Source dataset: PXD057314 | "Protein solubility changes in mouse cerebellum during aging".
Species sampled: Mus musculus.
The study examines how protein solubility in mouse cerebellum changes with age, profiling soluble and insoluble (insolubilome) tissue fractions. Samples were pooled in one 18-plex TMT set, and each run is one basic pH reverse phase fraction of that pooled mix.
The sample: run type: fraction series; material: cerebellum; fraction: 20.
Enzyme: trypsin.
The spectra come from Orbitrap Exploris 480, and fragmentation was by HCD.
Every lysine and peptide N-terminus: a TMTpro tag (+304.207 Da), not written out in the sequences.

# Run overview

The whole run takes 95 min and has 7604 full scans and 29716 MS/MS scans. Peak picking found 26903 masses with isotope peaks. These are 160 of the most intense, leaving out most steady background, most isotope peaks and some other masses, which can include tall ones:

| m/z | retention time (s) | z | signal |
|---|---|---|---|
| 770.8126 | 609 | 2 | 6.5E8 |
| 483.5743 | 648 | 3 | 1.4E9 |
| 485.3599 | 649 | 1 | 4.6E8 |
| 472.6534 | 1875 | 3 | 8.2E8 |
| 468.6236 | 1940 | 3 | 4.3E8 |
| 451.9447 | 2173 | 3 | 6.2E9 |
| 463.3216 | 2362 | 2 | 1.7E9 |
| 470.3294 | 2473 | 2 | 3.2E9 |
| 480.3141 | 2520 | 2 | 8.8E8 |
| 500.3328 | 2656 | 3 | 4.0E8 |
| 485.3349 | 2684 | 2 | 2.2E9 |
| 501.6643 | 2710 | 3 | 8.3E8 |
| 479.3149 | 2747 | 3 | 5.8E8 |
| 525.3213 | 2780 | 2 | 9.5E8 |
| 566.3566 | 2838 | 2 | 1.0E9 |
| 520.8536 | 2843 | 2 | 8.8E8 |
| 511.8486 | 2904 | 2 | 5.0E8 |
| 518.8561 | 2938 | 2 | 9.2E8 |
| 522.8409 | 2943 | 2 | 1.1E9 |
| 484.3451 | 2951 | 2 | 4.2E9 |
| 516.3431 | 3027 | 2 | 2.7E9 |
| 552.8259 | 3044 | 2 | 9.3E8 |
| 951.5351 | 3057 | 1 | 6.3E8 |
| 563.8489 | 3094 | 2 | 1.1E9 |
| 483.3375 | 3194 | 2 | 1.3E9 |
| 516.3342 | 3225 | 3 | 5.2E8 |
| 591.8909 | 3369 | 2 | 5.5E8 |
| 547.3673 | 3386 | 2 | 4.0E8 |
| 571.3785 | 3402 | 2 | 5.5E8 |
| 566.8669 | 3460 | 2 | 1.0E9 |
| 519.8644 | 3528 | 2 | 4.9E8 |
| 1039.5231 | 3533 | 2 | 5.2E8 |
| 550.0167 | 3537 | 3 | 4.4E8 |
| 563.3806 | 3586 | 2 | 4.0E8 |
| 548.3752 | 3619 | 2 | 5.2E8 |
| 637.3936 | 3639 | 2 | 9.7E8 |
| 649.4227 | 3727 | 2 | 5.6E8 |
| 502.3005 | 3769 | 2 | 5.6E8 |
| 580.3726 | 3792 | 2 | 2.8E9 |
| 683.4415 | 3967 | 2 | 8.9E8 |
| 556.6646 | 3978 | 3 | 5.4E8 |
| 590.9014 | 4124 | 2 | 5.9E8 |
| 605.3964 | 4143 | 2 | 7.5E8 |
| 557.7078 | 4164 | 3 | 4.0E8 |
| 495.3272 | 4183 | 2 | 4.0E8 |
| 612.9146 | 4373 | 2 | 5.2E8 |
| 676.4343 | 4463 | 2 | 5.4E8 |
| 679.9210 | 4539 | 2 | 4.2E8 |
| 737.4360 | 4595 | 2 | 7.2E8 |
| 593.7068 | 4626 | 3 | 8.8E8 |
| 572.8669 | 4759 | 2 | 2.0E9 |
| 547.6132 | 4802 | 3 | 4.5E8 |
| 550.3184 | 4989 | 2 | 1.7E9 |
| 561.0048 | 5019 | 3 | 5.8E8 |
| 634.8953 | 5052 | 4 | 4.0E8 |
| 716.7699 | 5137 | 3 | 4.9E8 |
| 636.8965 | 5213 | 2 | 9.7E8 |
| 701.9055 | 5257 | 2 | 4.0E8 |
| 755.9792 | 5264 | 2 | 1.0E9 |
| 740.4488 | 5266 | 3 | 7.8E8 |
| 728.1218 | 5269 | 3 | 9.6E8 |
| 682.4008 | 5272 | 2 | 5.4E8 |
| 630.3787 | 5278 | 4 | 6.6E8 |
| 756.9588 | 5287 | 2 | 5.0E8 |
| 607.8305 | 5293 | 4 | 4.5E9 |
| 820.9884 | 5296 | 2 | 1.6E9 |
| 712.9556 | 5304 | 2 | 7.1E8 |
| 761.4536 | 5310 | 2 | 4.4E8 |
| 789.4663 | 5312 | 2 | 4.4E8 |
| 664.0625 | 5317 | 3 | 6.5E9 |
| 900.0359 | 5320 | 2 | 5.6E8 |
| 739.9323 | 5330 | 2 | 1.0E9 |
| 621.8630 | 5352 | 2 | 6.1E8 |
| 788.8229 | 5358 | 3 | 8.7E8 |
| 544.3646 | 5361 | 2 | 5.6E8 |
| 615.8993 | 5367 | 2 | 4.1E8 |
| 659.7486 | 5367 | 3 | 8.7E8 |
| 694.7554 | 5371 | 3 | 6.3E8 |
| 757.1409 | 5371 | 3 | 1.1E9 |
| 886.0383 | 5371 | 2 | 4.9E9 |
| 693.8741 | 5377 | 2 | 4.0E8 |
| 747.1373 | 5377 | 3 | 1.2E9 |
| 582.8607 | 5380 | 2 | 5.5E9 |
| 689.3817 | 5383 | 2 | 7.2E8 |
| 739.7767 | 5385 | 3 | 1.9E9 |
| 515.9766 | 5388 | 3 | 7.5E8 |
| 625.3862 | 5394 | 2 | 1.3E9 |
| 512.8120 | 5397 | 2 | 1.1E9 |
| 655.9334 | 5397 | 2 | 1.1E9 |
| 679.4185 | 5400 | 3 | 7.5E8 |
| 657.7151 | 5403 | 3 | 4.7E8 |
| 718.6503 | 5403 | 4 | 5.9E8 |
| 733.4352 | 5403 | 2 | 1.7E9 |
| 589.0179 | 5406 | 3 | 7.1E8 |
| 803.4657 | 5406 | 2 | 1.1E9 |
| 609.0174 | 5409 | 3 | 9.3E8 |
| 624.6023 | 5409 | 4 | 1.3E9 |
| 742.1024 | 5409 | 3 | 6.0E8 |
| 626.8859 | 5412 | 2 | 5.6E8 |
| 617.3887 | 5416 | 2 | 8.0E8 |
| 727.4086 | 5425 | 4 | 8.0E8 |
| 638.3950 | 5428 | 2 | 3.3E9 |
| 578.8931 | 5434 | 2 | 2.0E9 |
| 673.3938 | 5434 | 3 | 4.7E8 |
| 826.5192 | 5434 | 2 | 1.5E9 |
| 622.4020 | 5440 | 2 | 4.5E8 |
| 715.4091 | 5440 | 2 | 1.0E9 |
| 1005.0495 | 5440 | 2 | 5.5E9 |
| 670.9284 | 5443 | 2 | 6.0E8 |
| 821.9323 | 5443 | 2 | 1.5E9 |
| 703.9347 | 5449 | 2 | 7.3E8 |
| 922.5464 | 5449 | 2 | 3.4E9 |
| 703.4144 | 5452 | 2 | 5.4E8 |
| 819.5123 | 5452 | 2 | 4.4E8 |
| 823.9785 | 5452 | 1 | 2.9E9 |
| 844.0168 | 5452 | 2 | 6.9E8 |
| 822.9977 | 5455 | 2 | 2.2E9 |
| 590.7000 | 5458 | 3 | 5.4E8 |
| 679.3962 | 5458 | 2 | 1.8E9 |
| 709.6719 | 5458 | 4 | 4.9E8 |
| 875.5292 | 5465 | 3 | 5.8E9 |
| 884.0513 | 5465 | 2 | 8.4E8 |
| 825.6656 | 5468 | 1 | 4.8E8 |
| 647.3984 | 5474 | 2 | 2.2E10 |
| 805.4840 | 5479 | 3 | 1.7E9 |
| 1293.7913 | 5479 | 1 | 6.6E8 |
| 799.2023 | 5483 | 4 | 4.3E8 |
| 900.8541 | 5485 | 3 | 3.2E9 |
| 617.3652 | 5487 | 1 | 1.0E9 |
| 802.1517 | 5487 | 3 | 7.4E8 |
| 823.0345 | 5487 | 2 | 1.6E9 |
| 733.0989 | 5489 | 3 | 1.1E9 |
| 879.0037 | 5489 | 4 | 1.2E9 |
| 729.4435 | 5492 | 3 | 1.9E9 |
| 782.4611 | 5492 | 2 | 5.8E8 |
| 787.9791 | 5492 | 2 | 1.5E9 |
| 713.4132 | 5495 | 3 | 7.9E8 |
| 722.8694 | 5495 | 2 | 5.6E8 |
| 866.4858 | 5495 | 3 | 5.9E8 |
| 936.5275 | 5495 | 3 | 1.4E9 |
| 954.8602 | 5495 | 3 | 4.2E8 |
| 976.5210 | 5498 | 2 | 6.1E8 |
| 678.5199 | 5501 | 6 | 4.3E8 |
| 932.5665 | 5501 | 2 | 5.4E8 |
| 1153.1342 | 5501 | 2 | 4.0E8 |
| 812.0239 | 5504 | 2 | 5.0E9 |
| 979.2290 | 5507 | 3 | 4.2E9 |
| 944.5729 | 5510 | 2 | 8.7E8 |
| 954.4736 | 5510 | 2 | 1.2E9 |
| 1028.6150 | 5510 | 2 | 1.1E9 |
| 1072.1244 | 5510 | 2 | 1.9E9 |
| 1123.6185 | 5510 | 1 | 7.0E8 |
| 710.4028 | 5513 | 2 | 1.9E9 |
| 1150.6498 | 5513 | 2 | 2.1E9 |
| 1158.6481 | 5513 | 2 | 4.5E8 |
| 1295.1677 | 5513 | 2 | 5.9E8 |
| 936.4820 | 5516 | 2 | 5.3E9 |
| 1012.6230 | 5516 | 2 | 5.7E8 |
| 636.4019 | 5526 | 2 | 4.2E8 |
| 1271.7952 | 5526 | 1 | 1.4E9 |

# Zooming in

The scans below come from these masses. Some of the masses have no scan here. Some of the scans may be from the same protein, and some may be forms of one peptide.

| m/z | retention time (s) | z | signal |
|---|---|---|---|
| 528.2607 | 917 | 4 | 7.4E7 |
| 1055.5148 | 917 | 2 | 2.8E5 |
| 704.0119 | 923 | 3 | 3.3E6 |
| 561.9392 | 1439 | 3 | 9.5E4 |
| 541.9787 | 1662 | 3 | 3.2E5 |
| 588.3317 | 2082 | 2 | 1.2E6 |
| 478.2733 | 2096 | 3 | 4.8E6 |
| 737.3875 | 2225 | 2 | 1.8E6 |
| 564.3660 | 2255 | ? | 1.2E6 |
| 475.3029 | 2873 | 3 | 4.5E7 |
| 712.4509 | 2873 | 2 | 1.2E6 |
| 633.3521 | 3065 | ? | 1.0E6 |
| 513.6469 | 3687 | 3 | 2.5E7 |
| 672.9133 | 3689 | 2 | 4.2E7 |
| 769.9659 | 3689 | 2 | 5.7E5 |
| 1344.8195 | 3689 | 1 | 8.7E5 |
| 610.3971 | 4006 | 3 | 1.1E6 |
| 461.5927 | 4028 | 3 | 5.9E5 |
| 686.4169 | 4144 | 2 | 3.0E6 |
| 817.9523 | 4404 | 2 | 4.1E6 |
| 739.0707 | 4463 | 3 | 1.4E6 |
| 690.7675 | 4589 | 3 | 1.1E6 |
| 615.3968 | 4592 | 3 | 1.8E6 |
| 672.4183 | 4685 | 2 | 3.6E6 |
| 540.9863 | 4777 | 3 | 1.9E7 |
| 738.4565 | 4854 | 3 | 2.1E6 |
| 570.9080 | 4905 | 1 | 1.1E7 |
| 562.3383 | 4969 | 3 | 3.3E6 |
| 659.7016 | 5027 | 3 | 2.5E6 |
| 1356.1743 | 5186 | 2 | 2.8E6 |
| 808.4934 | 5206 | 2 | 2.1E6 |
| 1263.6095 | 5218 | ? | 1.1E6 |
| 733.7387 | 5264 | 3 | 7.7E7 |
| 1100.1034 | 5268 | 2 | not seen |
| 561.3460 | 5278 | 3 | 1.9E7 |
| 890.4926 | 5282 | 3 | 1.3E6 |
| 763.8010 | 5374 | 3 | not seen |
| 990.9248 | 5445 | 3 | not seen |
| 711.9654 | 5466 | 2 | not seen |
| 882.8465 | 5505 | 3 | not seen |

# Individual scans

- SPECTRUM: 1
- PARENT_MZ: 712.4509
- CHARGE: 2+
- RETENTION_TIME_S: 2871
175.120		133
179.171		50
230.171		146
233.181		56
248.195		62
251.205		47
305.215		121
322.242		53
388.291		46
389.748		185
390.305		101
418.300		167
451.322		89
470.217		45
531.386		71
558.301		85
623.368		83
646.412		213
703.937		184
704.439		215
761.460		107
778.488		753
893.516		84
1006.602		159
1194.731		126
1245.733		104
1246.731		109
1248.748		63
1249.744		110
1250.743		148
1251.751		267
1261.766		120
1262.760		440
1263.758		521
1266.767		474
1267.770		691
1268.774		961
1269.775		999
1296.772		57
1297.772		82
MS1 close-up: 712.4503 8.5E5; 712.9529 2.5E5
Fragment matches: y1 +R at 175.120 | y4 +GNK at 778.488 | y4^2 at 389.748 | y5 +D at 893.516 | y6 +L at 1006.602 | b1 +I at 418.300 | b2 +L at 531.386 | b3 +D at 646.412 | y3-NH3 at 704.439 | y4-NH3 at 761.460 | a1 at 390.305 | precursor-NH3^2 at 703.937 | intact tag at 305.215
Assignment: ILDGNKR
How sure: 90%
Not ruled out: none found
Protein: Transportin-2 (Tnpo2, Q99LG2)

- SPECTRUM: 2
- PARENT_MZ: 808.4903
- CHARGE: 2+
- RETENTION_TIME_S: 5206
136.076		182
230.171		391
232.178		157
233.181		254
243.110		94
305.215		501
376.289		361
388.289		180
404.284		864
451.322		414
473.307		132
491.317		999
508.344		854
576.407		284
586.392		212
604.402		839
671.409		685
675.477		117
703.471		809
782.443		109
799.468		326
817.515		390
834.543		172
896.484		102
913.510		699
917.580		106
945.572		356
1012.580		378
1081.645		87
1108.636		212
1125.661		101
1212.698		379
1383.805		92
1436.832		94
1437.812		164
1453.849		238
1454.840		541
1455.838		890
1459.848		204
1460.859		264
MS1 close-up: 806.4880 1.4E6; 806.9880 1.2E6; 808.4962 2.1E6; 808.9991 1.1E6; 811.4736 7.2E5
Fragment matches: y1 +K at 451.322 | y2 +G at 508.344 | y3 +Y at 671.409 | y4 +Q at 799.468 | y5 +N at 913.510 | y6 +V at 1012.580 | y7 +I at 1125.661 | y8 +S at 1212.698 | b1 +V at 404.284 | b2 +S at 491.317 | b3 +I at 604.402 | b4 +V at 703.471 | b5 +N at 817.515 | b6 +Q at 945.572 | b7 +Y at 1108.636 | y4-NH3 at 782.443 | y5-NH3 at 896.484 | b2-H2O at 473.307 | b3-H2O at 586.392 | a1 at 376.289 | a3 at 576.407 | a4 at 675.477 | a6 at 917.580 | internal NQ at 243.110 | immonium Y at 136.076 | intact tag at 305.215
Assignment: VSIVNQYGK
How sure: 99%
Not ruled out: none found
Protein: RNA exonuclease 4 (Rexo4, Q6PAQ4)

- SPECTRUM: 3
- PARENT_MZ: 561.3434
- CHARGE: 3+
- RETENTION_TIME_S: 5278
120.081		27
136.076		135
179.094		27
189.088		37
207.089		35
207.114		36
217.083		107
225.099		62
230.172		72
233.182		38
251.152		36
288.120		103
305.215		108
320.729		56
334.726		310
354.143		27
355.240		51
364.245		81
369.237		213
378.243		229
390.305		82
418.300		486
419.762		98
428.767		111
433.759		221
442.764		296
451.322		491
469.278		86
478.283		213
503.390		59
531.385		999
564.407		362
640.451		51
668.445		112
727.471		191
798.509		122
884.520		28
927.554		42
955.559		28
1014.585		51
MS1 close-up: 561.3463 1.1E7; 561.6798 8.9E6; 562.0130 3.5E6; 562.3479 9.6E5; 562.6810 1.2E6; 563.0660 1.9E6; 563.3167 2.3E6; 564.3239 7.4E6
Fragment matches: y1 +K at 451.322 | y2 +L at 564.407 | y3 +Y at 727.471 | y4 +A at 798.509 | y5 +E at 927.554 | y6 +S at 1014.585 | b1 +L at 418.300 | b2 +L at 531.385 | b3 +H at 668.445 | b3^2 at 334.726 | b4^2 +S at 378.243 | b5 +E at 884.520 | b5^2 at 442.764 | b6 +A at 955.559 | b6^2 at 478.283 | b4-H2O^2 at 369.237 | b5-H2O^2 at 433.759 | b6-H2O^2 at 469.278 | a1 at 390.305 | a2 at 503.390 | a3 at 640.451 | internal SE-CO at 189.088 | internal HS-H2O at 207.089 | internal SE at 217.083 | internal HS at 225.099 | internal LH at 251.152 | internal SEA at 288.120 | internal HSE at 354.143 | immonium Y at 136.076 | intact tag at 305.215
Assignment: LLHSEAYLK
How sure: 99%
Not ruled out: none found
Protein: Protein polybromo-1 (Pbrm1, Q8BSQ9)

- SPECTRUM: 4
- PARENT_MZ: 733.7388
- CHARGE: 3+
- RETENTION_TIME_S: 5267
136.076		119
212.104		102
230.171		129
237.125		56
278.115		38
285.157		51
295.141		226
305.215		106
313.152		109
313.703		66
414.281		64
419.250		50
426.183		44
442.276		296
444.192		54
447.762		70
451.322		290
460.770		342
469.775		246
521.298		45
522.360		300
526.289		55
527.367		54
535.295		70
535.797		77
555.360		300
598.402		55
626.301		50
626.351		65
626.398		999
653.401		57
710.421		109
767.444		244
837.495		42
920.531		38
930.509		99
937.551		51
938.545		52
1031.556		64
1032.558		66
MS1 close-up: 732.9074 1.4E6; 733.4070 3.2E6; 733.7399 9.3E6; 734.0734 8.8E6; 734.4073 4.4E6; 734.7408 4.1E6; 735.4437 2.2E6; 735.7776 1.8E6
Fragment matches: y1 +K at 451.322 | y2 +A at 522.360 | y3 +M at 653.401 | y4 +G at 710.421 | y5 +G at 767.444 | y6 +Y at 930.509 | y7 +T at 1031.556 | b1 +H at 442.276 | b2 +L at 555.360 | b3 +A at 626.398 | b3^2 at 313.703 | b6 +PGG at 837.495 | b6^2 at 419.250 | b7 +T at 938.545 | b7^2 at 469.775 | b8^2 +M at 535.295 | b7-H2O at 920.531 | b7-H2O^2 at 460.770 | b8-H2O^2 at 526.289 | b10-H2O^2 at 626.351 | a1 at 414.281 | a2 at 527.367 | a3 at 598.402 | internal PGG at 212.104 | internal YGG at 278.115 | internal PGGT at 313.152 | internal PGGTM at 444.192 | immonium Y at 136.076 | intact tag at 305.215 | b8^2 13C at 535.797 | y7 13C at 1032.558
Assignment: HLAPGGTMVTYGGMAK
How sure: 99%
Not ruled out: none found
Protein: Enoyl-[acyl-carrier-protein] reductase, mitochondrial (Mecr, Q9DCS3)

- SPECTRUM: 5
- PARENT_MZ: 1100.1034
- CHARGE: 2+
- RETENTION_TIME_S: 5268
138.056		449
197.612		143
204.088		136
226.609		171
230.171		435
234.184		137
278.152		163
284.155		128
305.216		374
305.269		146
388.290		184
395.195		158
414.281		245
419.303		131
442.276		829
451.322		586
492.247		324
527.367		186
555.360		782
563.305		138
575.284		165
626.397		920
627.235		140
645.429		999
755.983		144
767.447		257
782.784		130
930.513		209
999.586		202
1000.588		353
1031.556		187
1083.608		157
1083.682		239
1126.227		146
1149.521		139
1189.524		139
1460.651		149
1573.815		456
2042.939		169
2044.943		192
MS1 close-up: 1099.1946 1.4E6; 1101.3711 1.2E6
The same neutral mass as scan 4, in a different charge state and at about the same time. The peaks in common include scan 4's b1, b2, b3, y1, y5, y6 and y7.
Fragment matches: y1 +K at 451.322 | y5 at 767.447 | y6 +Y at 930.513 | y7 +T at 1031.556 | y13 at 1573.815 | b1 +H at 442.276 | b2 +L at 555.360 | b3 +A at 626.397 | a1 at 414.281 | a2 at 527.367 | intact tag at 305.216
Assignment: HLAPGGTMVTYGGMAK
How sure: 90%
Not ruled out: none found
Protein: Enoyl-[acyl-carrier-protein] reductase, mitochondrial (Mecr, Q9DCS3)

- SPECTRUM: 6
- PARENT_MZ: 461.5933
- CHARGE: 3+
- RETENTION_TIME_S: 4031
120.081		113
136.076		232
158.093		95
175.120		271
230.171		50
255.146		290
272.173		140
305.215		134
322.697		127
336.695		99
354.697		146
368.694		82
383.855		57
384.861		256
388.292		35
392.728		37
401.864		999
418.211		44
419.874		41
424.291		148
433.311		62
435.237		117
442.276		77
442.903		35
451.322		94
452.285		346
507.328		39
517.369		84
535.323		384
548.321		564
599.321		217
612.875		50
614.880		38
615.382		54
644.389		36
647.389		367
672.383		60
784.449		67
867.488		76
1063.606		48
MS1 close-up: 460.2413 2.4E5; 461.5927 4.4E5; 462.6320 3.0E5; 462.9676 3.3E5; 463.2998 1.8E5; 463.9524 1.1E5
Fragment matches: y1 +R at 175.120 | y2 +P at 272.173 | y3 +Y at 435.237 | y4 +L at 548.321 | y5 +V at 647.389 | y6 +H at 784.449 | y6^2 at 392.728 | b1 +F at 452.285 | b2 +M[+15.9949] at 599.321 | b3^2 +H at 368.694 | y1-NH3 at 158.093 | y2-NH3 at 255.146 | y3-NH3 at 418.211 | y7-CH4SO at 867.488 | b2-CH4SO at 535.323 | b3-CH4SO at 672.383 | a1 at 424.291 | immonium F at 120.081 | immonium Y at 136.076 | intact tag at 305.215
Assignment: FM[+15.9949]HVLYPR
How sure: 99%
Not ruled out: none found
Protein: Protein YIPF6 (Yipf6, Q8BR70)

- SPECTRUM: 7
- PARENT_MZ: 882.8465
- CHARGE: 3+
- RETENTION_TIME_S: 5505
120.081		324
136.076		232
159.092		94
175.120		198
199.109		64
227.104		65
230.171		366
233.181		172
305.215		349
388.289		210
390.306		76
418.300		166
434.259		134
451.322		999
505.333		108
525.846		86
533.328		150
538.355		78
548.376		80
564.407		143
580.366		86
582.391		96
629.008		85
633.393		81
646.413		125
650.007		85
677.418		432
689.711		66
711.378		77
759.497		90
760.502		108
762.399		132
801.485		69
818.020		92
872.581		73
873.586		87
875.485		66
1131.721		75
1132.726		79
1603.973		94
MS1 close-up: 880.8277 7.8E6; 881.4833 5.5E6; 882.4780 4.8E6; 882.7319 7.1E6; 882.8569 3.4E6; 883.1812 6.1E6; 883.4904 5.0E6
Fragment matches: y1 +K at 451.322 | y2 +L at 564.407 | b1 +I at 418.300 | b2 +D at 533.328 | b5 +GGD at 762.399 | b6 +I at 875.485 | a1 at 390.306 | a2 at 505.333 | immonium F at 120.081 | intact tag at 305.215
Assignment: IDGGDIGQASHLSGPIFILK
How sure: 90%
Not ruled out: none found
Protein: Transmembrane protein 62 (Tmem62, Q8BXJ9)

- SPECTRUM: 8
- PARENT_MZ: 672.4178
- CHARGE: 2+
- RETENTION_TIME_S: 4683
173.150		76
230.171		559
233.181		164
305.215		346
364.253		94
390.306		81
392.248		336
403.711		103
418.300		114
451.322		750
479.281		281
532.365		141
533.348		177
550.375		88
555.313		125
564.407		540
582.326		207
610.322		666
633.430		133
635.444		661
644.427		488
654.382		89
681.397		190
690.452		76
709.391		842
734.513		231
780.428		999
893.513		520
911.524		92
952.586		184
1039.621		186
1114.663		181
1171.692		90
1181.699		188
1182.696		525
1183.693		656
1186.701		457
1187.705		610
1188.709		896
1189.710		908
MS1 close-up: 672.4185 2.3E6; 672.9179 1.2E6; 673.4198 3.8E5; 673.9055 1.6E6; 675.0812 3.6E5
Fragment matches: y1 +K at 451.322 | y2 +L at 564.407 | y3 +A at 635.444 | y4 +V at 734.513 | y6 +SM at 952.586 | b1 +S at 392.248 | b2 +S at 479.281 | b3 +M at 610.322 | b4 +V at 709.391 | b5 +A at 780.428 | b6 +L at 893.513 | a1 at 364.253 | a3 at 582.326 | a4 at 681.397 | intact tag at 305.215
Assignment: SSMVALK
How sure: 99%
Not ruled out: none found
Protein: Girdin (Ccdc88a, Q5SNZ0)

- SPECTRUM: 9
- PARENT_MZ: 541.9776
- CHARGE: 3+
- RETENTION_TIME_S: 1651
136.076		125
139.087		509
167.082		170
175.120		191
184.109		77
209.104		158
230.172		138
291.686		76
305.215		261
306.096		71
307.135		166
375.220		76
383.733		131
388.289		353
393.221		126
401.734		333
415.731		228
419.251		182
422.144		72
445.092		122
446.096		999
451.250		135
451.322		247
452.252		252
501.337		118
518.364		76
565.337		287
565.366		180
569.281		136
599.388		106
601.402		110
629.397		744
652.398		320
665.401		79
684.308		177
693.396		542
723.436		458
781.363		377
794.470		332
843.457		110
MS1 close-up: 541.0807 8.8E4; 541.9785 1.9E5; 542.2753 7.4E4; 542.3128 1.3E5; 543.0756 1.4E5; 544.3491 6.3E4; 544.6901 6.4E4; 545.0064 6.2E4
Fragment matches: y1 +K at 451.322 | y2 +N at 565.366 | y3 +S at 652.398 | y4 +A at 723.436 | y5 +A at 794.470 | b1 +M[+15.9949] at 452.252 | b2 +L at 565.337 | b3 +Q at 693.396 | b4^2 +H at 415.731 | b5^2 +A at 451.250 | b2-CH4SO at 501.337 | b3-CH4SO at 629.397 | a3 at 665.401 | intact tag at 305.215
Assignment: M[+15.9949]LQHAASNK
How sure: 99%
Not ruled out: none found
Protein: Ras GTPase-activating-like protein IQGAP1 (Iqgap1, Q9JKF1)

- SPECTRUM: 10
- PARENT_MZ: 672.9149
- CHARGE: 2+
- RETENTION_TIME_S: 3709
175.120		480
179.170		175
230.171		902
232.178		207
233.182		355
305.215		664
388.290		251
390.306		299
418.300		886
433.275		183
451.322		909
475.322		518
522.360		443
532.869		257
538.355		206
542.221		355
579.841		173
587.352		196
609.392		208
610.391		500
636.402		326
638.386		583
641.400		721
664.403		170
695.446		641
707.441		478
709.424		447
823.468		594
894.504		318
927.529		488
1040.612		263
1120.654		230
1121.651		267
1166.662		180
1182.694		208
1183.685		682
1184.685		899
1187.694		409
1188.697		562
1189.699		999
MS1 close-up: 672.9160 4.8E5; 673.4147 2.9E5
Fragment matches: y1 +K at 451.322 | y2 +A at 522.360 | y3 +N at 636.402 | y4 +A at 707.441 | y6 +GY at 927.529 | b1 +L at 418.300 | b2 +G at 475.322 | b3 +Y at 638.386 | b4 +A at 709.424 | b5 +N at 823.468 | b6 +A at 894.504 | a1 at 390.306 | a3 at 610.391 | precursor-NH3^2 at 664.403 | intact tag at 305.215
Assignment: LGYANAK
How sure: 99%
Not ruled out: none found
Protein: Eukaryotic translation initiation factor 2 subunit 3, X-linked (Eif2s3x, Q9Z0N1) (or a close relative)

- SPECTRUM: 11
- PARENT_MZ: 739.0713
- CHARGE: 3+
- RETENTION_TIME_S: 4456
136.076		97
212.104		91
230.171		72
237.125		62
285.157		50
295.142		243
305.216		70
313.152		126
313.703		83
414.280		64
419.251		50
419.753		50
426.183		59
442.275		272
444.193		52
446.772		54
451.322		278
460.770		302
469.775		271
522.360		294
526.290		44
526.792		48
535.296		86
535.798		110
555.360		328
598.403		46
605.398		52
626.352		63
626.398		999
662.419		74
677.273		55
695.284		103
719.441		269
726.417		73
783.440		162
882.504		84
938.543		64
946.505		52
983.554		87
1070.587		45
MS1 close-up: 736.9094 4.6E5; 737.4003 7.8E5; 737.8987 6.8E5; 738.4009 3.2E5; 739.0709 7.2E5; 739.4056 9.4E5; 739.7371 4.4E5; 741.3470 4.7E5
Compared with scan 4, this peptide measures about 16.00 Da heavier. Shared peaks include scan 4's b3, b3^2, b6^2, b7, b7^2, b8^2, y1 and y2. Moved by the same mass: scan 4's y4 to 726.417, y5 to 783.440, y6 to 946.505.
Fragment matches: y1 +K at 451.322 | y2 +A at 522.360 | y4 +GM[+15.9949] at 726.417 | y5 +G at 783.440 | y6 +Y at 946.505 | b1 +H at 442.275 | b2 +L at 555.360 | b3 +A at 626.398 | b3^2 at 313.703 | b6^2 +PGG at 419.251 | b7 +T at 938.543 | b7^2 at 469.775 | b8^2 +M at 535.296 | y3-CH4SO at 605.398 | y4-CH4SO at 662.419 | y5-CH4SO at 719.441 | y6-CH4SO at 882.504 | y7-CH4SO at 983.554 | b7-H2O^2 at 460.770 | b8-H2O^2 at 526.290 | b10-H2O^2 at 626.352 | a1 at 414.280 | a3 at 598.403 | internal PGG at 212.104 | internal PGGT at 313.152 | internal PGGTM at 444.193 | immonium Y at 136.076 | intact tag at 305.216 | b6^2 13C at 419.753 | b8-H2O^2 13C at 526.792 | b8^2 13C at 535.798
Assignment: HLAPGGTMVTYGGM[+15.9949]AK
How sure: 99%
Not ruled out: none found
Protein: Enoyl-[acyl-carrier-protein] reductase, mitochondrial (Mecr, Q9DCS3)

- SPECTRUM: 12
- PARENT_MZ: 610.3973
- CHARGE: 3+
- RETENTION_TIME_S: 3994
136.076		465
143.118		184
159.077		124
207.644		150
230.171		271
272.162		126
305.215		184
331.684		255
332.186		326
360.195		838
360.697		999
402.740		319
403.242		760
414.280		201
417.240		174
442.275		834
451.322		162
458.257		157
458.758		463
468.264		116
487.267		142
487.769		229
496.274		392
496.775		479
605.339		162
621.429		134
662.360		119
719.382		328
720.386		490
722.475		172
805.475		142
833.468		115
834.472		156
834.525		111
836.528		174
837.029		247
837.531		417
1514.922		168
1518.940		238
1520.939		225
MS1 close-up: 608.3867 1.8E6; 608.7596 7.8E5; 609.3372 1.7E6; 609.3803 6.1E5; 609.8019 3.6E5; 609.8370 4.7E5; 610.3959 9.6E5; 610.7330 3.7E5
Fragment matches: y1 +K at 451.322 | y3 +GL at 621.429 | y4 +T at 722.475 | intact tag at 305.215
Assignment: EKIQTGLK
How sure: 90%
Not ruled out: none found
Protein: Ras GTPase-activating-like protein IQGAP1 (Iqgap1, Q9JKF1)

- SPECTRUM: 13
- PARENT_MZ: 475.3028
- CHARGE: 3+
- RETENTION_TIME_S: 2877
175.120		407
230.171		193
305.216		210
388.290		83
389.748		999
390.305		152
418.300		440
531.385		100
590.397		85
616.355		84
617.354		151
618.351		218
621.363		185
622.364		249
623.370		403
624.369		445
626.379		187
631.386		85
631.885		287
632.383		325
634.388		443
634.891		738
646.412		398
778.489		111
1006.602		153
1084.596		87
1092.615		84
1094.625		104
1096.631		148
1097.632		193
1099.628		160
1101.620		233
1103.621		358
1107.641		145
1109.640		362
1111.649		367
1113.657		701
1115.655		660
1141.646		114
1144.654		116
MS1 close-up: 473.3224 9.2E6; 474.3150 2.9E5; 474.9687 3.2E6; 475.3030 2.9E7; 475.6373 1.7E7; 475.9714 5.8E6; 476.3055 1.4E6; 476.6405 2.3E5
Same neutral mass as scan 1, at another charge and at about the same time. Shared peaks include scan 1's b1, b2, b3, y1, y4, y4^2 and y6.
Fragment matches: y1 +R at 175.120 | y4 +GNK at 778.489 | y4^2 at 389.748 | y6 +LD at 1006.602 | b1 +I at 418.300 | b2 +L at 531.385 | b3 +D at 646.412 | y2-NH3 at 590.397 | a1 at 390.305 | intact tag at 305.216
Assignment: ILDGNKR
How sure: 90%
Not ruled out: none found
Protein: Transportin-2 (Tnpo2, Q99LG2)

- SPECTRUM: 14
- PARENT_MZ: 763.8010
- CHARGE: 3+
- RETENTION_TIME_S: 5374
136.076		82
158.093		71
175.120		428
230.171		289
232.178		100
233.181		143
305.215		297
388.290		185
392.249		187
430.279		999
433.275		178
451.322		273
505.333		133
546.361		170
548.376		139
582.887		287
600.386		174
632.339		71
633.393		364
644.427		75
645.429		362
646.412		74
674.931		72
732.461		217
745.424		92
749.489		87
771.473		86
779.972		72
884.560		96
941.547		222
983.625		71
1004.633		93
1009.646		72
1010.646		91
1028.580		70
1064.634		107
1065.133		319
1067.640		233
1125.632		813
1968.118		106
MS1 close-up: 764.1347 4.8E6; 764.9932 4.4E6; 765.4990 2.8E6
Fragment matches: y1 +R at 175.120 | y4 +GVV at 430.279 | y6 +SD at 632.339 | y7 +L at 745.424 | y9 +PV at 941.547 | y10 +S at 1028.580 | y11 +P at 1125.632 | b1 +S at 392.249 | b2 +L at 505.333 | b3 +Q at 633.393 | b4 +V at 732.461 | b5^2 +K at 582.887 | b7^2 +PS at 674.931 | y1-NH3 at 158.093 | intact tag at 305.215
Assignment: SLQVKPSPVLSDGVVR
How sure: 99%
Not ruled out: none found
Protein: G-rich sequence factor 1 (Grsf1, Q8C5Q4)

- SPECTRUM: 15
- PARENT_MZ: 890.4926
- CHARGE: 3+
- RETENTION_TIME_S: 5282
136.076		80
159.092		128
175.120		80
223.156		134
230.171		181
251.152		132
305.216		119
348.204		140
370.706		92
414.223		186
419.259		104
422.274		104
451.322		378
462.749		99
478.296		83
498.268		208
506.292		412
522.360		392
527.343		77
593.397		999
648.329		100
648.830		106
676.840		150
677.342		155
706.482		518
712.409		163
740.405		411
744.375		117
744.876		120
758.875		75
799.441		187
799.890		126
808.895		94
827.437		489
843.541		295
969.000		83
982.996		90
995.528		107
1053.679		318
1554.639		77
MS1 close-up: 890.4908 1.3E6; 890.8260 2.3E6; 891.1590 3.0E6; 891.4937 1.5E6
Fragment matches: y1 +K at 451.322 | y2 +A at 522.360 | y3 +A at 593.397 | y4 +I at 706.482 | y5 +H at 843.541 | y5^2 at 422.274 | y7 +PL at 1053.679 | y7^2 at 527.343 | b2 +GG at 419.259 | b3 +S at 506.292 | b5 +PH at 740.405 | b5^2 at 370.706 | b6 +S at 827.437 | b6^2 at 414.223 | b7^2 +P at 462.749 | b8 +A at 995.528 | b8^2 at 498.268 | b10^2 +WN at 648.329 | b11^2 +G at 676.840 | b13^2 +YT at 808.895 | b13-H2O^2 at 799.890 | a3 at 478.296 | a5 at 712.409 | a6 at 799.441 | internal LH-CO at 223.156 | internal LH at 251.152 | internal PLH at 348.204 | immonium Y at 136.076 | immonium W at 159.092 | intact tag at 305.216 | b10^2 13C at 648.830 | b11^2 13C at 677.342
Assignment: GGSPHSPAWNGYTPLHIAAK
How sure: 99%
Not ruled out: none found
Protein: Ankyrin-1 (Ank1, Q02357)

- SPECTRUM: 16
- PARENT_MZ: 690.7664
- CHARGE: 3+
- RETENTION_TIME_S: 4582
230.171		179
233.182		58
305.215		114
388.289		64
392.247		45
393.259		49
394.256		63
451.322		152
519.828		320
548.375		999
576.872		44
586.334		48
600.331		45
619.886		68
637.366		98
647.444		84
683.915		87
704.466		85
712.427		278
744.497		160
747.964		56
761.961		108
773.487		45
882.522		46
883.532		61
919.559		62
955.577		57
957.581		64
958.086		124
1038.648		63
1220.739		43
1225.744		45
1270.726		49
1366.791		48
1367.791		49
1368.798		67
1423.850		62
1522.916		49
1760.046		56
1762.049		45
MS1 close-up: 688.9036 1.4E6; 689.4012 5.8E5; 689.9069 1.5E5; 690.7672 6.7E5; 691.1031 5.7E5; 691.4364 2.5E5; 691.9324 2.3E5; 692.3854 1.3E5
Fragment matches: y1 +K at 451.322 | y2 +P at 548.375 | y3 +V at 647.444 | y4 +G at 704.466 | y6 +SQ at 919.559 | b1 +S at 392.247 | b4 +KVD at 1038.648 | b4^2 at 519.828 | b6^2 +IS at 619.886 | b7^2 +Q at 683.915 | b8 +G at 1423.850 | b8^2 at 712.427 | b9 +V at 1522.916 | b9^2 at 761.961 | intact tag at 305.215
Assignment: SKVDISQGVPK
How sure: 99%
Not ruled out: none found
Protein: 60S ribosomal export protein NMD3 (Nmd3, Q99L48)

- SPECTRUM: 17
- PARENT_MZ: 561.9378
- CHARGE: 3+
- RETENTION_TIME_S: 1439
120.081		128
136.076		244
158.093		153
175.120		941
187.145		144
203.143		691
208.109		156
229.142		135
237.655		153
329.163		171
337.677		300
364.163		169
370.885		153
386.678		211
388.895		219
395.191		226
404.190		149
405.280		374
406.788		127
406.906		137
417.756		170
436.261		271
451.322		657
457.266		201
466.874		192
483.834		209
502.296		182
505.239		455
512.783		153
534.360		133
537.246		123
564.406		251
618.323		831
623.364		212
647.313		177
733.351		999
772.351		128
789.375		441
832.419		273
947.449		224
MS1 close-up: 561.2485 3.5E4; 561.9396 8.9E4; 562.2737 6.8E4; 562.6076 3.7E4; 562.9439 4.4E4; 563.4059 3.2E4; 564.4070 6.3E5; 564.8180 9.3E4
Fragment matches: y1 +R at 175.120 | y3 +ND at 404.190 | y4 +T at 505.239 | y5 +L at 618.323 | y6 +D at 733.351 | y7 +V at 832.419 | y8 +D at 947.449 | y1-NH3 at 158.093 | b2-CH4SO at 502.296
Assignment: M[+15.9949]NNGDVDLTNDR
How sure: 95%
Not ruled out: none found
Protein: Contactin-1 (Cntn1, P12960)

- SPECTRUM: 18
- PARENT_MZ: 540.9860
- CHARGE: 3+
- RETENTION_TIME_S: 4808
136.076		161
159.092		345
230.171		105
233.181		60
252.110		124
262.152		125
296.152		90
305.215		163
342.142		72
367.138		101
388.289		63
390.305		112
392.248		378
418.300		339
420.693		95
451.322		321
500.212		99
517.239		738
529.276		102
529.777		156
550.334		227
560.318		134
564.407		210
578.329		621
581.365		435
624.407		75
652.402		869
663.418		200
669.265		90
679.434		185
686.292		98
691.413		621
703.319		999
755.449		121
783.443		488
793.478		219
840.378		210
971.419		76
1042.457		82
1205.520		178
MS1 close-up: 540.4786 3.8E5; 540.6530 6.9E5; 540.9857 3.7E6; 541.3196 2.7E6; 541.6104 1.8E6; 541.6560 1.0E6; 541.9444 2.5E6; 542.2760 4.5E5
Fragment matches: y1 +K at 451.322 | y2 +L at 564.407 | y3 +D at 679.434 | y4 +N at 793.478 | b1 +S at 392.248 | b2 +W at 578.329 | b3 +L at 691.413 | b6^2 +HND at 529.276 | b2-H2O at 560.318 | a2 at 550.334 | a3 at 663.418 | internal HND at 367.138 | immonium W at 159.092 | intact tag at 305.215
Assignment: SWLHNDLK
How sure: 99%
Not ruled out: none found
Protein: NADH-ubiquinone oxidoreductase 75 kDa subunit, mitochondrial (Ndufs1, Q91VD9)

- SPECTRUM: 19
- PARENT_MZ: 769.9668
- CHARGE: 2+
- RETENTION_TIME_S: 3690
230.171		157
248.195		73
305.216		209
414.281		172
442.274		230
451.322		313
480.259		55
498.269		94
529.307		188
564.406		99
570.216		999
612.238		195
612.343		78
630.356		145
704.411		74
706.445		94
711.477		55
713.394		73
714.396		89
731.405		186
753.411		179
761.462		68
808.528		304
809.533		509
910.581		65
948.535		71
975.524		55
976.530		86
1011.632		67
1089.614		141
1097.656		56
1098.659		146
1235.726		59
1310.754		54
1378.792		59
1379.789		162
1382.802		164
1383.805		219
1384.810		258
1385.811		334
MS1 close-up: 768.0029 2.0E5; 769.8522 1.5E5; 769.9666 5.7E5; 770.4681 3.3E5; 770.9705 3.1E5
Fragment matches: y1 +K at 451.322 | y2 +L at 564.406 | y3 +F at 711.477 | y4 +P at 808.528 | y7 +STT at 1097.656 | b1 +H at 442.274 | b2 +S at 529.307 | b3 +T at 630.356 | b4 +T at 731.405 | b6 +PF at 975.524 | b3-H2O at 612.343 | b4-H2O at 713.394 | a1 at 414.281 | intact tag at 305.216
Assignment: HSTTPFLK
How sure: 99%
Not ruled out: none found
Protein: Asparagine synthetase [glutamine-hydrolyzing] (Asns, Q61024)

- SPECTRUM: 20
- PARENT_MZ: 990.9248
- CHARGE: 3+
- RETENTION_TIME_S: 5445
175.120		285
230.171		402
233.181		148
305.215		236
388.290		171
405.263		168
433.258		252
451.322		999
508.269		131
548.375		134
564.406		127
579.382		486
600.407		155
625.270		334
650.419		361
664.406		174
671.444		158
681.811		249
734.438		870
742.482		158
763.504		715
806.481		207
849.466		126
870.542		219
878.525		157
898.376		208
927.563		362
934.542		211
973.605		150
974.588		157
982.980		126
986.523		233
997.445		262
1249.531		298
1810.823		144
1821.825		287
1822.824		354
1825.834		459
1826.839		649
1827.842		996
Fragment matches: y1 +K at 451.322 | y2 +L at 564.406 | b5-H2O^2 at 579.382 | intact tag at 305.215
Assignment: KVLEPMPSTAEISTSGAVLK
How sure: 60%
Not ruled out: TLNTELDQAKLELRSAQK (prob. 10%)
Different peptides fit this precursor.
Protein: Contactin-1 (Cntn1, P12960), if the peptide is right

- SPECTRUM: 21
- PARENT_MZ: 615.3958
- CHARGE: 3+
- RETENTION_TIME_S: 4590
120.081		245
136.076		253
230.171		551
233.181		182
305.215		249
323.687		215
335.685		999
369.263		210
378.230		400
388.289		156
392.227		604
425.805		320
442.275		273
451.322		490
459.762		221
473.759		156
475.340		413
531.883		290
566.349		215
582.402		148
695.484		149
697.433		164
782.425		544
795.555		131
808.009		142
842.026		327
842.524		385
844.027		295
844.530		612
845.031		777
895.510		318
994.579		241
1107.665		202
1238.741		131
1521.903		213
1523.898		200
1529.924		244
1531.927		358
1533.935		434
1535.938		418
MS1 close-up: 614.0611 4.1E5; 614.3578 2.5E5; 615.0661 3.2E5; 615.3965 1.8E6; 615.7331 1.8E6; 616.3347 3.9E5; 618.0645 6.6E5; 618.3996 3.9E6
Fragment matches: y1 +K at 451.322 | y2 +D at 566.349 | y4 +SE at 782.425 | y5 +L at 895.510 | y6 +V at 994.579 | y7 +I at 1107.665 | b1^2 +K at 369.263 | b2^2 +I at 425.805 | b3^2 +V at 475.340 | b4^2 +L at 531.883 | b7^2 +SED at 697.433 | intact tag at 305.215
Assignment: KIVLSEDK
How sure: 99%
Not ruled out: none found
Protein: Beta-mannosidase (Manba, Q8K2I4)

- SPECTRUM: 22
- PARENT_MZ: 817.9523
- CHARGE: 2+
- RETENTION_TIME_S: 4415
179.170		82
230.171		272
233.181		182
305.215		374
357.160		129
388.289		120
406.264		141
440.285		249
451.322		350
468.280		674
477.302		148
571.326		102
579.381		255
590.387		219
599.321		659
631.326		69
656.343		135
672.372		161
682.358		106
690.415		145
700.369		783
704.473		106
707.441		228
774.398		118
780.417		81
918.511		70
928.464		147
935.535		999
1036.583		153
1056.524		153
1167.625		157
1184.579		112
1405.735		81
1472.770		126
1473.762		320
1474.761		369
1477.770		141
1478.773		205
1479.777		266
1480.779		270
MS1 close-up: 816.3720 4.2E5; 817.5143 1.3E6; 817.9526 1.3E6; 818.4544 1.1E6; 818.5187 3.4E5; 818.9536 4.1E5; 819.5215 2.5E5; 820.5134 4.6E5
Fragment matches: y1 +K at 451.322 | y2 +Q at 579.381 | y3 +Q at 707.441 | y5 +PM at 935.535 | y6 +T at 1036.583 | y7 +M at 1167.625 | b1 +Y at 468.280 | b2 +M at 599.321 | b3 +T at 700.369 | b5 +PM at 928.464 | b6 +Q at 1056.524 | b7 +Q at 1184.579 | y3-NH3 at 690.415 | y5-NH3 at 918.511 | b3-H2O at 682.358 | a1 at 440.285 | a2 at 571.326 | a3 at 672.372 | internal PMQ at 357.160 | intact tag at 305.215
Assignment: YMTPMQQK
How sure: 99%
Not ruled out: none found
Protein: Protein polybromo-1 (Pbrm1, Q8BSQ9)

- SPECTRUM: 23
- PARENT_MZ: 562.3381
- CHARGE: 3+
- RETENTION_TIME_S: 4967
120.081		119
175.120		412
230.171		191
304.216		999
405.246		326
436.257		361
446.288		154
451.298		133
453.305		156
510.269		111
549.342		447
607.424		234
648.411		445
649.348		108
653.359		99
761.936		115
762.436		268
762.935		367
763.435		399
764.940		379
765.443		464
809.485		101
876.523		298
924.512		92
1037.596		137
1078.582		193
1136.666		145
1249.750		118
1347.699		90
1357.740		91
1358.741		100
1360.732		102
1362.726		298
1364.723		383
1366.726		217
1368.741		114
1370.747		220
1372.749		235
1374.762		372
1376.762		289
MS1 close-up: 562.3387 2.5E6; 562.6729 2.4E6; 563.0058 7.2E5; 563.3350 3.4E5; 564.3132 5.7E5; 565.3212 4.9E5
Fragment matches: y1 +R at 175.120 | y2 +K at 607.424 | y2^2 at 304.216 | y4 +SD at 809.485 | y4^2 at 405.246 | y5 +D at 924.512 | y6 +L at 1037.596 | y7 +V at 1136.666 | y8 +L at 1249.750 | b1 +M at 436.257 | b2 +L at 549.342 | b3 +V at 648.411 | b5 +LD at 876.523 | b7 +SD at 1078.582
Assignment: MLVLDSDKR
How sure: 99%
Not ruled out: none found
Protein: Mitogen-activated protein kinase 14 (Mapk14, P47811)

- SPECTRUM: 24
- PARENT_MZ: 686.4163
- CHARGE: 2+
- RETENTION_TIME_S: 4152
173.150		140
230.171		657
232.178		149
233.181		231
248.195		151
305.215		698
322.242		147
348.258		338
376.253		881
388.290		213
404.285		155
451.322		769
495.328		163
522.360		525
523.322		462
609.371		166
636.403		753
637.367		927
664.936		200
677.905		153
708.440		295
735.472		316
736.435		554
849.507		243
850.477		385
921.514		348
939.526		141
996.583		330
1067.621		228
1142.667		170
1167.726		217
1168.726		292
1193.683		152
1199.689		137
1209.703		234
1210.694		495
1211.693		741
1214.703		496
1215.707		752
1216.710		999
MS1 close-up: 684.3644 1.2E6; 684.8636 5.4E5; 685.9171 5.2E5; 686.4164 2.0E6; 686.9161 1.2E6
Fragment matches: y1 +K at 451.322 | y2 +A at 522.360 | y3 +N at 636.403 | y4 +V at 735.472 | y5 +N at 849.507 | y6 +F at 996.583 | b1 +A at 376.253 | b2 +F at 523.322 | b3 +N at 637.367 | b4 +V at 736.435 | b5 +N at 850.477 | b6 +A at 921.514 | a1 at 348.258 | a2 at 495.328 | a3 at 609.371 | a4 at 708.440 | precursor-NH3^2 at 677.905 | intact tag at 305.215
Assignment: AFNVNAK
How sure: 99%
Not ruled out: none found
Protein: Zinc finger protein 612 (Zfp612, A0A1D5RMC2)

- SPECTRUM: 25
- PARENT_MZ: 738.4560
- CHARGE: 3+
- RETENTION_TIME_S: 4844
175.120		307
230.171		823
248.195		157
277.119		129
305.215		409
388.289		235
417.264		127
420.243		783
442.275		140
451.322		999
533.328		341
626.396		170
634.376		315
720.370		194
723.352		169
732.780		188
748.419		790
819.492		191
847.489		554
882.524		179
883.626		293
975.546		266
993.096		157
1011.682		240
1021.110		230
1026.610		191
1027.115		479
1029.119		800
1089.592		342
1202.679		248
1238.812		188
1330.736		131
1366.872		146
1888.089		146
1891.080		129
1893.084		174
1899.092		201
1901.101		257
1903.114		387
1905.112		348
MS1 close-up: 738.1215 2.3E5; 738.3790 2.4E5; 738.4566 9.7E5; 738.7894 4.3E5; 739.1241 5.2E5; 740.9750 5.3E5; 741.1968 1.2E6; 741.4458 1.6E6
Fragment matches: y1 +K at 451.322 | y2 +K at 883.626 | y3 +Q at 1011.682 | y5 +NL at 1238.812 | y6 +Q at 1366.872 | b1 +D at 420.243 | b2 +L at 533.328 | b3 +T at 634.376 | b4 +N at 748.419 | b5 +V at 847.489 | b6 +Q at 975.546 | b7 +N at 1089.592 | b8 +L at 1202.679 | b9 +Q at 1330.736 | a5 at 819.492 | precursor-NH3^3 at 732.780 | intact tag at 305.215
Assignment: DLTNVQNLQKK
How sure: 99%
Not ruled out: none found
Protein: Spectrin alpha chain, non-erythrocytic 1 (Sptan1, P16546)

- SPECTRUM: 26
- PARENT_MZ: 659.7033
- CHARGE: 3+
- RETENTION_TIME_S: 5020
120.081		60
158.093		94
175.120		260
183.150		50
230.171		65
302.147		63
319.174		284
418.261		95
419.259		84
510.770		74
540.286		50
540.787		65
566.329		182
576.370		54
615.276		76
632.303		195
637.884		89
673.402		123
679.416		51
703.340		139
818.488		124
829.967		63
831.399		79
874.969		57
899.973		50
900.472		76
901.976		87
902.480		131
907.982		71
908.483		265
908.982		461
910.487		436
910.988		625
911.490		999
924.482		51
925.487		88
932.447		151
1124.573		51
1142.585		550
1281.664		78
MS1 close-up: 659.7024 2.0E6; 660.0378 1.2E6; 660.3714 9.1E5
Fragment matches: y1 +R at 175.120 | y3 +GS at 319.174 | y6 +PSE at 632.303 | y7 +A at 703.340 | y8 +Q at 831.399 | y9 +T at 932.447 | y11 +PL at 1142.585 | b1 +N at 419.259 | b2 +F at 566.329 | b3 +L at 679.416 | b4^2 +R at 418.261 | b8^2 at 637.884 | b9^2 +A at 673.402 | b12^2 +PSE at 829.967 | y1-NH3 at 158.093 | y3-NH3 at 302.147 | y6-NH3 at 615.276 | y11-H2O at 1124.573 | y12-NH3 at 1281.664 | b4-NH3 at 818.488 | immonium F at 120.081
Assignment: NFLRPLTQAPSEGSR
How sure: 99%
Not ruled out: none found
Protein: DENN domain-containing protein 4B (Dennd4b, Q3U1Y4)

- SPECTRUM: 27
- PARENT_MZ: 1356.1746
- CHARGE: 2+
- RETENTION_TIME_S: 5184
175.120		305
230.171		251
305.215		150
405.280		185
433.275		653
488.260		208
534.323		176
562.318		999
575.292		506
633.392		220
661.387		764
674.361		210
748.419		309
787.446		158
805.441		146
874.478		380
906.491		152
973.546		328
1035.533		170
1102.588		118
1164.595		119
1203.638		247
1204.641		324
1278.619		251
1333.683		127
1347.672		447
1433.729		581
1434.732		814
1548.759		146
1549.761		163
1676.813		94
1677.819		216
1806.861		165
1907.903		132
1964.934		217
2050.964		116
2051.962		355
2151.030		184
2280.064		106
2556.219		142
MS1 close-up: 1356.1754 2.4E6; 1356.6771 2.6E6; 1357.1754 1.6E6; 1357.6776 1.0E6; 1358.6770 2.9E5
Fragment matches: y1 +R at 175.120 | y4 +GQQ at 488.260 | y5 +S at 575.292 | y6 +V at 674.361 | y7 +L at 787.446 | y8 +S at 874.478 | y9 +V at 973.546 | y10 +E at 1102.588 | y11 +T at 1203.638 | y13 +TE at 1433.729 | y14 +D at 1548.759 | y15 +Q at 1676.813 | y19 at 2050.964 | b1 +Q at 433.275 | b2 +E at 562.318 | b3 +V at 661.387 | b4 +S at 748.419 | b5 +G at 805.441 | b6 +T at 906.491 | b7 +E at 1035.533 | b9 +QD at 1278.619 | a1 at 405.280 | a2 at 534.323 | a3 at 633.392 | precursor-NH3^2 at 1347.672 | intact tag at 305.215 | y11 13C at 1204.641 | y13 13C at 1434.732 | y14 13C at 1549.761
Assignment: QEVSGTEQDTETEVSLVSGQQR
How sure: 99%
Not ruled out: none found
Protein: Ankyrin-1 (Ank1, Q02357)

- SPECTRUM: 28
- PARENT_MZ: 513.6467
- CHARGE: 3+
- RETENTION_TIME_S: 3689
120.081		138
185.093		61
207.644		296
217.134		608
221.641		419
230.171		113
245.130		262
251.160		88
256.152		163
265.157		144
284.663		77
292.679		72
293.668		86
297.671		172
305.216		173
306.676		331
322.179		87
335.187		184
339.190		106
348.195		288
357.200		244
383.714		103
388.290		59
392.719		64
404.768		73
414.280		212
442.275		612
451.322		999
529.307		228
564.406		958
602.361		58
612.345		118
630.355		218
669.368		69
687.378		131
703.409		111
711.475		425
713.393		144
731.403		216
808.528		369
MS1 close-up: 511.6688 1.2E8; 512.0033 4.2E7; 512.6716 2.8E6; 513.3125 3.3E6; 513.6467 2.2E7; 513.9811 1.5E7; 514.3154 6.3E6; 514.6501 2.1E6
Same neutral mass as scan 19, in a different charge state and at about the same time. Recurring here: that scan's b1, b2, b3, b4, y1, y2, y3 and y4.
Fragment matches: y1 +K at 451.322 | y2 +L at 564.406 | y3 +F at 711.475 | y4 +P at 808.528 | y4^2 at 404.768 | b1 +H at 442.275 | b1^2 at 221.641 | b2 +S at 529.307 | b2^2 at 265.157 | b3 +T at 630.355 | b4 +T at 731.403 | b2-H2O^2 at 256.152 | b3-H2O at 612.345 | b3-H2O^2 at 306.676 | b4-H2O at 713.393 | b4-H2O^2 at 357.200 | a1 at 414.280 | a3 at 602.361 | a4 at 703.409 | internal PF-CO at 217.134 | internal PF at 245.130 | immonium F at 120.081 | intact tag at 305.216
Assignment: HSTTPFLK
How sure: 99%
Not ruled out: none found
Protein: Asparagine synthetase [glutamine-hydrolyzing] (Asns, Q61024)

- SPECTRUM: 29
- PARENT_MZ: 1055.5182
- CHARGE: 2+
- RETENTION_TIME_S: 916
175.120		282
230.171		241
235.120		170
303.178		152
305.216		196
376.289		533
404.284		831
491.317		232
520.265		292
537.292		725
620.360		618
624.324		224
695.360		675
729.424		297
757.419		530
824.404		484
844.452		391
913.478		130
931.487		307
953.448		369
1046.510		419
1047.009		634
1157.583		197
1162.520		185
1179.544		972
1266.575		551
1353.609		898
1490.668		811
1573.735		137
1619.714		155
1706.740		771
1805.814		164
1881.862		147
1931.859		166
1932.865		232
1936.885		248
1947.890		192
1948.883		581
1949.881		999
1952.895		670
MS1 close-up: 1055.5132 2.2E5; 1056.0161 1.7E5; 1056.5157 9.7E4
Fragment matches: y1 +R at 175.120 | y2 +Q at 303.178 | y4 +PH at 537.292 | y5 +S at 624.324 | y6 +A at 695.360 | y7 +E at 824.404 | y8 +E at 953.448 | y10 +PE at 1179.544 | y11 +S at 1266.575 | y12 +S at 1353.609 | y13 +H at 1490.668 | y14 +E at 1619.714 | y15 +S at 1706.740 | b1 +V at 404.284 | b2 +S at 491.317 | b3 +E at 620.360 | b4 +H at 757.419 | b5 +S at 844.452 | b6 +S at 931.487 | b8 +PE at 1157.583 | b12 at 1573.735 | y4-NH3 at 520.265 | y10-NH3 at 1162.520 | b6-H2O at 913.478 | a1 at 376.289 | a4 at 729.424 | precursor-H2O^2 at 1046.510 | precursor-NH3^2 at 1047.009 | internal PH at 235.120 | intact tag at 305.216
Assignment: VSEHSSPEEEASPHQR
How sure: 99%
Not ruled out: none found
Protein: Protein phosphatase 1 regulatory subunit 1B (Ppp1r1b, Q60829)

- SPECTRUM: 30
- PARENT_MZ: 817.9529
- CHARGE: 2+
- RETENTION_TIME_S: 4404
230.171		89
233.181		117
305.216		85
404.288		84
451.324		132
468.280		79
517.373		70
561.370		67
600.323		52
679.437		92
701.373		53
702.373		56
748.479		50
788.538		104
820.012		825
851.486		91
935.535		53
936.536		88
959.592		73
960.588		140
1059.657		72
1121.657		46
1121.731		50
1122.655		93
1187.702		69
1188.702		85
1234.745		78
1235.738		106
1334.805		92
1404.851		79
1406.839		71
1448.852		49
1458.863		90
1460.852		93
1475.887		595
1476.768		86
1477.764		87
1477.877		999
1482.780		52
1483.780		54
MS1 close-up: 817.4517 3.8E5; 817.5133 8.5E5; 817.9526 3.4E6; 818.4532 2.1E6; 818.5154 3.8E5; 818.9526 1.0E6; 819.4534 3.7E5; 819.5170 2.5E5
Same precursor as scan 22 and at about the same time. The peaks in common include scan 22's b1, y1 and y5.
Fragment matches: y1 +K at 451.324 | y5 at 935.535 | b1 +Y at 468.280 | y2-H2O at 561.370 | intact tag at 305.216
Assignment: YMTPMQQK
How sure: 90%
Not ruled out: none found
Protein: Protein polybromo-1 (Pbrm1, Q8BSQ9)

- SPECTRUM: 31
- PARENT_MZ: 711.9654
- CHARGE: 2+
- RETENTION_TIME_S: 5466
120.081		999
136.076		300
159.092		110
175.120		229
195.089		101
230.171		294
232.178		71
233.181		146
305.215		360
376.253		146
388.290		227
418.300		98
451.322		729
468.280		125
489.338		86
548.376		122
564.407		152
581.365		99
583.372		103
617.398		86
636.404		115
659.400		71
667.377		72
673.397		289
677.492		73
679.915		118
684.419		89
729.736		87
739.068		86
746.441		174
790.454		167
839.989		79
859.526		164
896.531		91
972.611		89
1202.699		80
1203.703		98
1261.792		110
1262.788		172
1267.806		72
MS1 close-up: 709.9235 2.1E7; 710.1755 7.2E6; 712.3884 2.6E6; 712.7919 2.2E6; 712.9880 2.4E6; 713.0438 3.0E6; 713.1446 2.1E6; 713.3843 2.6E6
Fragment matches: y1 +K at 451.322 | y2 +L at 564.407 | y3 +L at 677.492 | b1 +A at 376.253 | b2 +L at 489.338 | b3 +Q at 617.398 | b4 +E at 746.441 | b5 +L at 859.526 | b6 +L at 972.611 | intact tag at 305.215
Assignment: ALQELLK
How sure: 99%
Not ruled out: none found
Protein: RNA exonuclease 4 (Rexo4, Q6PAQ4)

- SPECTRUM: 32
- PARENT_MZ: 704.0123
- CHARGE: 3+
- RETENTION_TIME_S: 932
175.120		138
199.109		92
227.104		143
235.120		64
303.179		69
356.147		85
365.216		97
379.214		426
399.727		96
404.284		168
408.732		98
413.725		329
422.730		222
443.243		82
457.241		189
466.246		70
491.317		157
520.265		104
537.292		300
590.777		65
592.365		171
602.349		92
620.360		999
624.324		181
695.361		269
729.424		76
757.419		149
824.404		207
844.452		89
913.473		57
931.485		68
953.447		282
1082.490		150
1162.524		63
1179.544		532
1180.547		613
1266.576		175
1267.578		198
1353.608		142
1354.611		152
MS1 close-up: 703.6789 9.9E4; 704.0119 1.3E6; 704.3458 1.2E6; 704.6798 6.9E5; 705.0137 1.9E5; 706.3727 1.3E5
Same neutral mass as scan 29, in a different charge state and at about the same time. The peaks in common include scan 29's y4, y5, y6, y7, y8, y10, y11 and y12.
Fragment matches: y1 +R at 175.120 | y2 +Q at 303.179 | y4 +PH at 537.292 | y5 +S at 624.324 | y6 +A at 695.361 | y7 +E at 824.404 | y8 +E at 953.447 | y9 +E at 1082.490 | y10 +P at 1179.544 | y11 +S at 1266.576 | y12 +S at 1353.608 | b1 +V at 404.284 | b2 +S at 491.317 | b3 +E at 620.360 | b4 +H at 757.419 | b4^2 at 379.214 | b5 +S at 844.452 | b5^2 at 422.730 | b6 +S at 931.485 | b6^2 at 466.246 | y4-NH3 at 520.265 | y10-NH3 at 1162.524 | b3-H2O at 602.349 | b5-H2O^2 at 413.725 | b6-H2O at 913.473 | b6-H2O^2 at 457.241 | a3 at 592.365 | a4 at 729.424 | internal PE-CO at 199.109 | internal PE at 227.104 | internal PH at 235.120 | internal PEE at 356.147 | y10 13C at 1180.547 | y11 13C at 1267.578 | y12 13C at 1354.611
Assignment: VSEHSSPEEEASPHQR
How sure: 99%
Not ruled out: none found
Protein: Protein phosphatase 1 regulatory subunit 1B (Ppp1r1b, Q60829)

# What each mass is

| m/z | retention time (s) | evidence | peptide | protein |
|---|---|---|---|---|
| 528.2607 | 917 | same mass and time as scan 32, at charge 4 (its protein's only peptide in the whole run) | VSEHSSPEEEASPHQR | Ppp1r1b (rests on one peptide) |
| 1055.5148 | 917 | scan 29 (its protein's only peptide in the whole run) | VSEHSSPEEEASPHQR | Ppp1r1b (rests on one peptide) |
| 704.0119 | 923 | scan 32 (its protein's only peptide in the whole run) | VSEHSSPEEEASPHQR | Ppp1r1b (rests on one peptide) |
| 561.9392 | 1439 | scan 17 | M[+15.9949]NNGDVDLTNDR | Cntn1 |
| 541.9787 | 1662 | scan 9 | M[+15.9949]LQHAASNK | Iqgap1 |
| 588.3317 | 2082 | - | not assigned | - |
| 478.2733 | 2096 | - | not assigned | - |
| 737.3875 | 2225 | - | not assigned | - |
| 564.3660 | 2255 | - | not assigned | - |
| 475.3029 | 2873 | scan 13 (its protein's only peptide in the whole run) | ILDGNKR | Tnpo2 (rests on one peptide) |
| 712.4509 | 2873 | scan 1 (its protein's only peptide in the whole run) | ILDGNKR | Tnpo2 (rests on one peptide) |
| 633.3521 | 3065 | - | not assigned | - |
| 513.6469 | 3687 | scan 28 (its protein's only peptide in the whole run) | HSTTPFLK | Asns (rests on one peptide) |
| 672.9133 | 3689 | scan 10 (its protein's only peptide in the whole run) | LGYANAK | Eif2s3x (or a close relative) (rests on one peptide) |
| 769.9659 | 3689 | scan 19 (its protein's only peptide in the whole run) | HSTTPFLK | Asns (rests on one peptide) |
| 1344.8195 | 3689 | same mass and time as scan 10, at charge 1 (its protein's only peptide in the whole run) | LGYANAK | Eif2s3x (or a close relative) (rests on one peptide) |
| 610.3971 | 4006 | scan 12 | EKIQTGLK | Iqgap1 |
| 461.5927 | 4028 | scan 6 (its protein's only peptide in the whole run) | FM[+15.9949]HVLYPR | Yipf6 (rests on one peptide) |
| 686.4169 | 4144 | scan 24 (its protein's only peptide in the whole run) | AFNVNAK | Zfp612 (rests on one peptide) |
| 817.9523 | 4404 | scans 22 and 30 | YMTPMQQK | Pbrm1 |
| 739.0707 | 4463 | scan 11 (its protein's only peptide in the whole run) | HLAPGGTMVTYGGM[+15.9949]AK | Mecr (rests on one peptide) |
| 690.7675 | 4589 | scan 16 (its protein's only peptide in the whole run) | SKVDISQGVPK | Nmd3 (rests on one peptide) |
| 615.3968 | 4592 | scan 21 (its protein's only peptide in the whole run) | KIVLSEDK | Manba (rests on one peptide) |
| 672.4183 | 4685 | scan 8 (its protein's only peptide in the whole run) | SSMVALK | Ccdc88a (rests on one peptide) |
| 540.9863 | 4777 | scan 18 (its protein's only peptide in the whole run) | SWLHNDLK | Ndufs1 (rests on one peptide) |
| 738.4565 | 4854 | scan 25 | DLTNVQNLQKK | Sptan1 |
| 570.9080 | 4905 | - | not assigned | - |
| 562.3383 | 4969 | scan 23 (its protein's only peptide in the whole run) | MLVLDSDKR | Mapk14 (rests on one peptide) |
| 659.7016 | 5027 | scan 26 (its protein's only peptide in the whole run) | NFLRPLTQAPSEGSR | Dennd4b (rests on one peptide) |
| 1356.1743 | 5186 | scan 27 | QEVSGTEQDTETEVSLVSGQQR | Ank1 |
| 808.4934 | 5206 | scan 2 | VSIVNQYGK | Rexo4 |
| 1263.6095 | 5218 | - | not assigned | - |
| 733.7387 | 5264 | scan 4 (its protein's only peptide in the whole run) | HLAPGGTMVTYGGMAK | Mecr (rests on one peptide) |
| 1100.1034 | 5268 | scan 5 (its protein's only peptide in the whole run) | HLAPGGTMVTYGGMAK | Mecr (rests on one peptide) |
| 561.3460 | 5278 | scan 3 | LLHSEAYLK | Pbrm1 |
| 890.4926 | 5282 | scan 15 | GGSPHSPAWNGYTPLHIAAK | Ank1 |
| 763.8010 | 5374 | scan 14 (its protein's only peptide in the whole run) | SLQVKPSPVLSDGVVR | Grsf1 (rests on one peptide) |
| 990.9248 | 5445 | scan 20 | KVLEPMPSTAEISTSGAVLK (uncertain) | Cntn1, if the peptide is right |
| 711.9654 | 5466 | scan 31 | ALQELLK | Rexo4 |
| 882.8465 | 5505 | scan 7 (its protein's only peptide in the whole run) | IDGGDIGQASHLSGPIFILK | Tmem62 (rests on one peptide) |

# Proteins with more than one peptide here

- Scans 2 and 31: 2 peptides of RNA exonuclease 4 (Rexo4, Q6PAQ4). These scans cover residues 86-92 and 275-283 of its 432 residues.
- Scans 3, 22 and 30: 2 peptides of Protein polybromo-1 (Pbrm1, Q8BSQ9). These scans cover residues 654-661 and 1549-1557 of its 1634 residues.
- Scans 9 and 12: 2 peptides of Ras GTPase-activating-like protein IQGAP1 (Iqgap1, Q9JKF1). These scans cover residues 1231-1239 and 1457-1464 of its 1657 residues.
- Scans 15 and 27: 2 peptides of Ankyrin-1 (Ank1, Q02357). These scans cover residues 588-607 and 1646-1667 of its 1862 residues.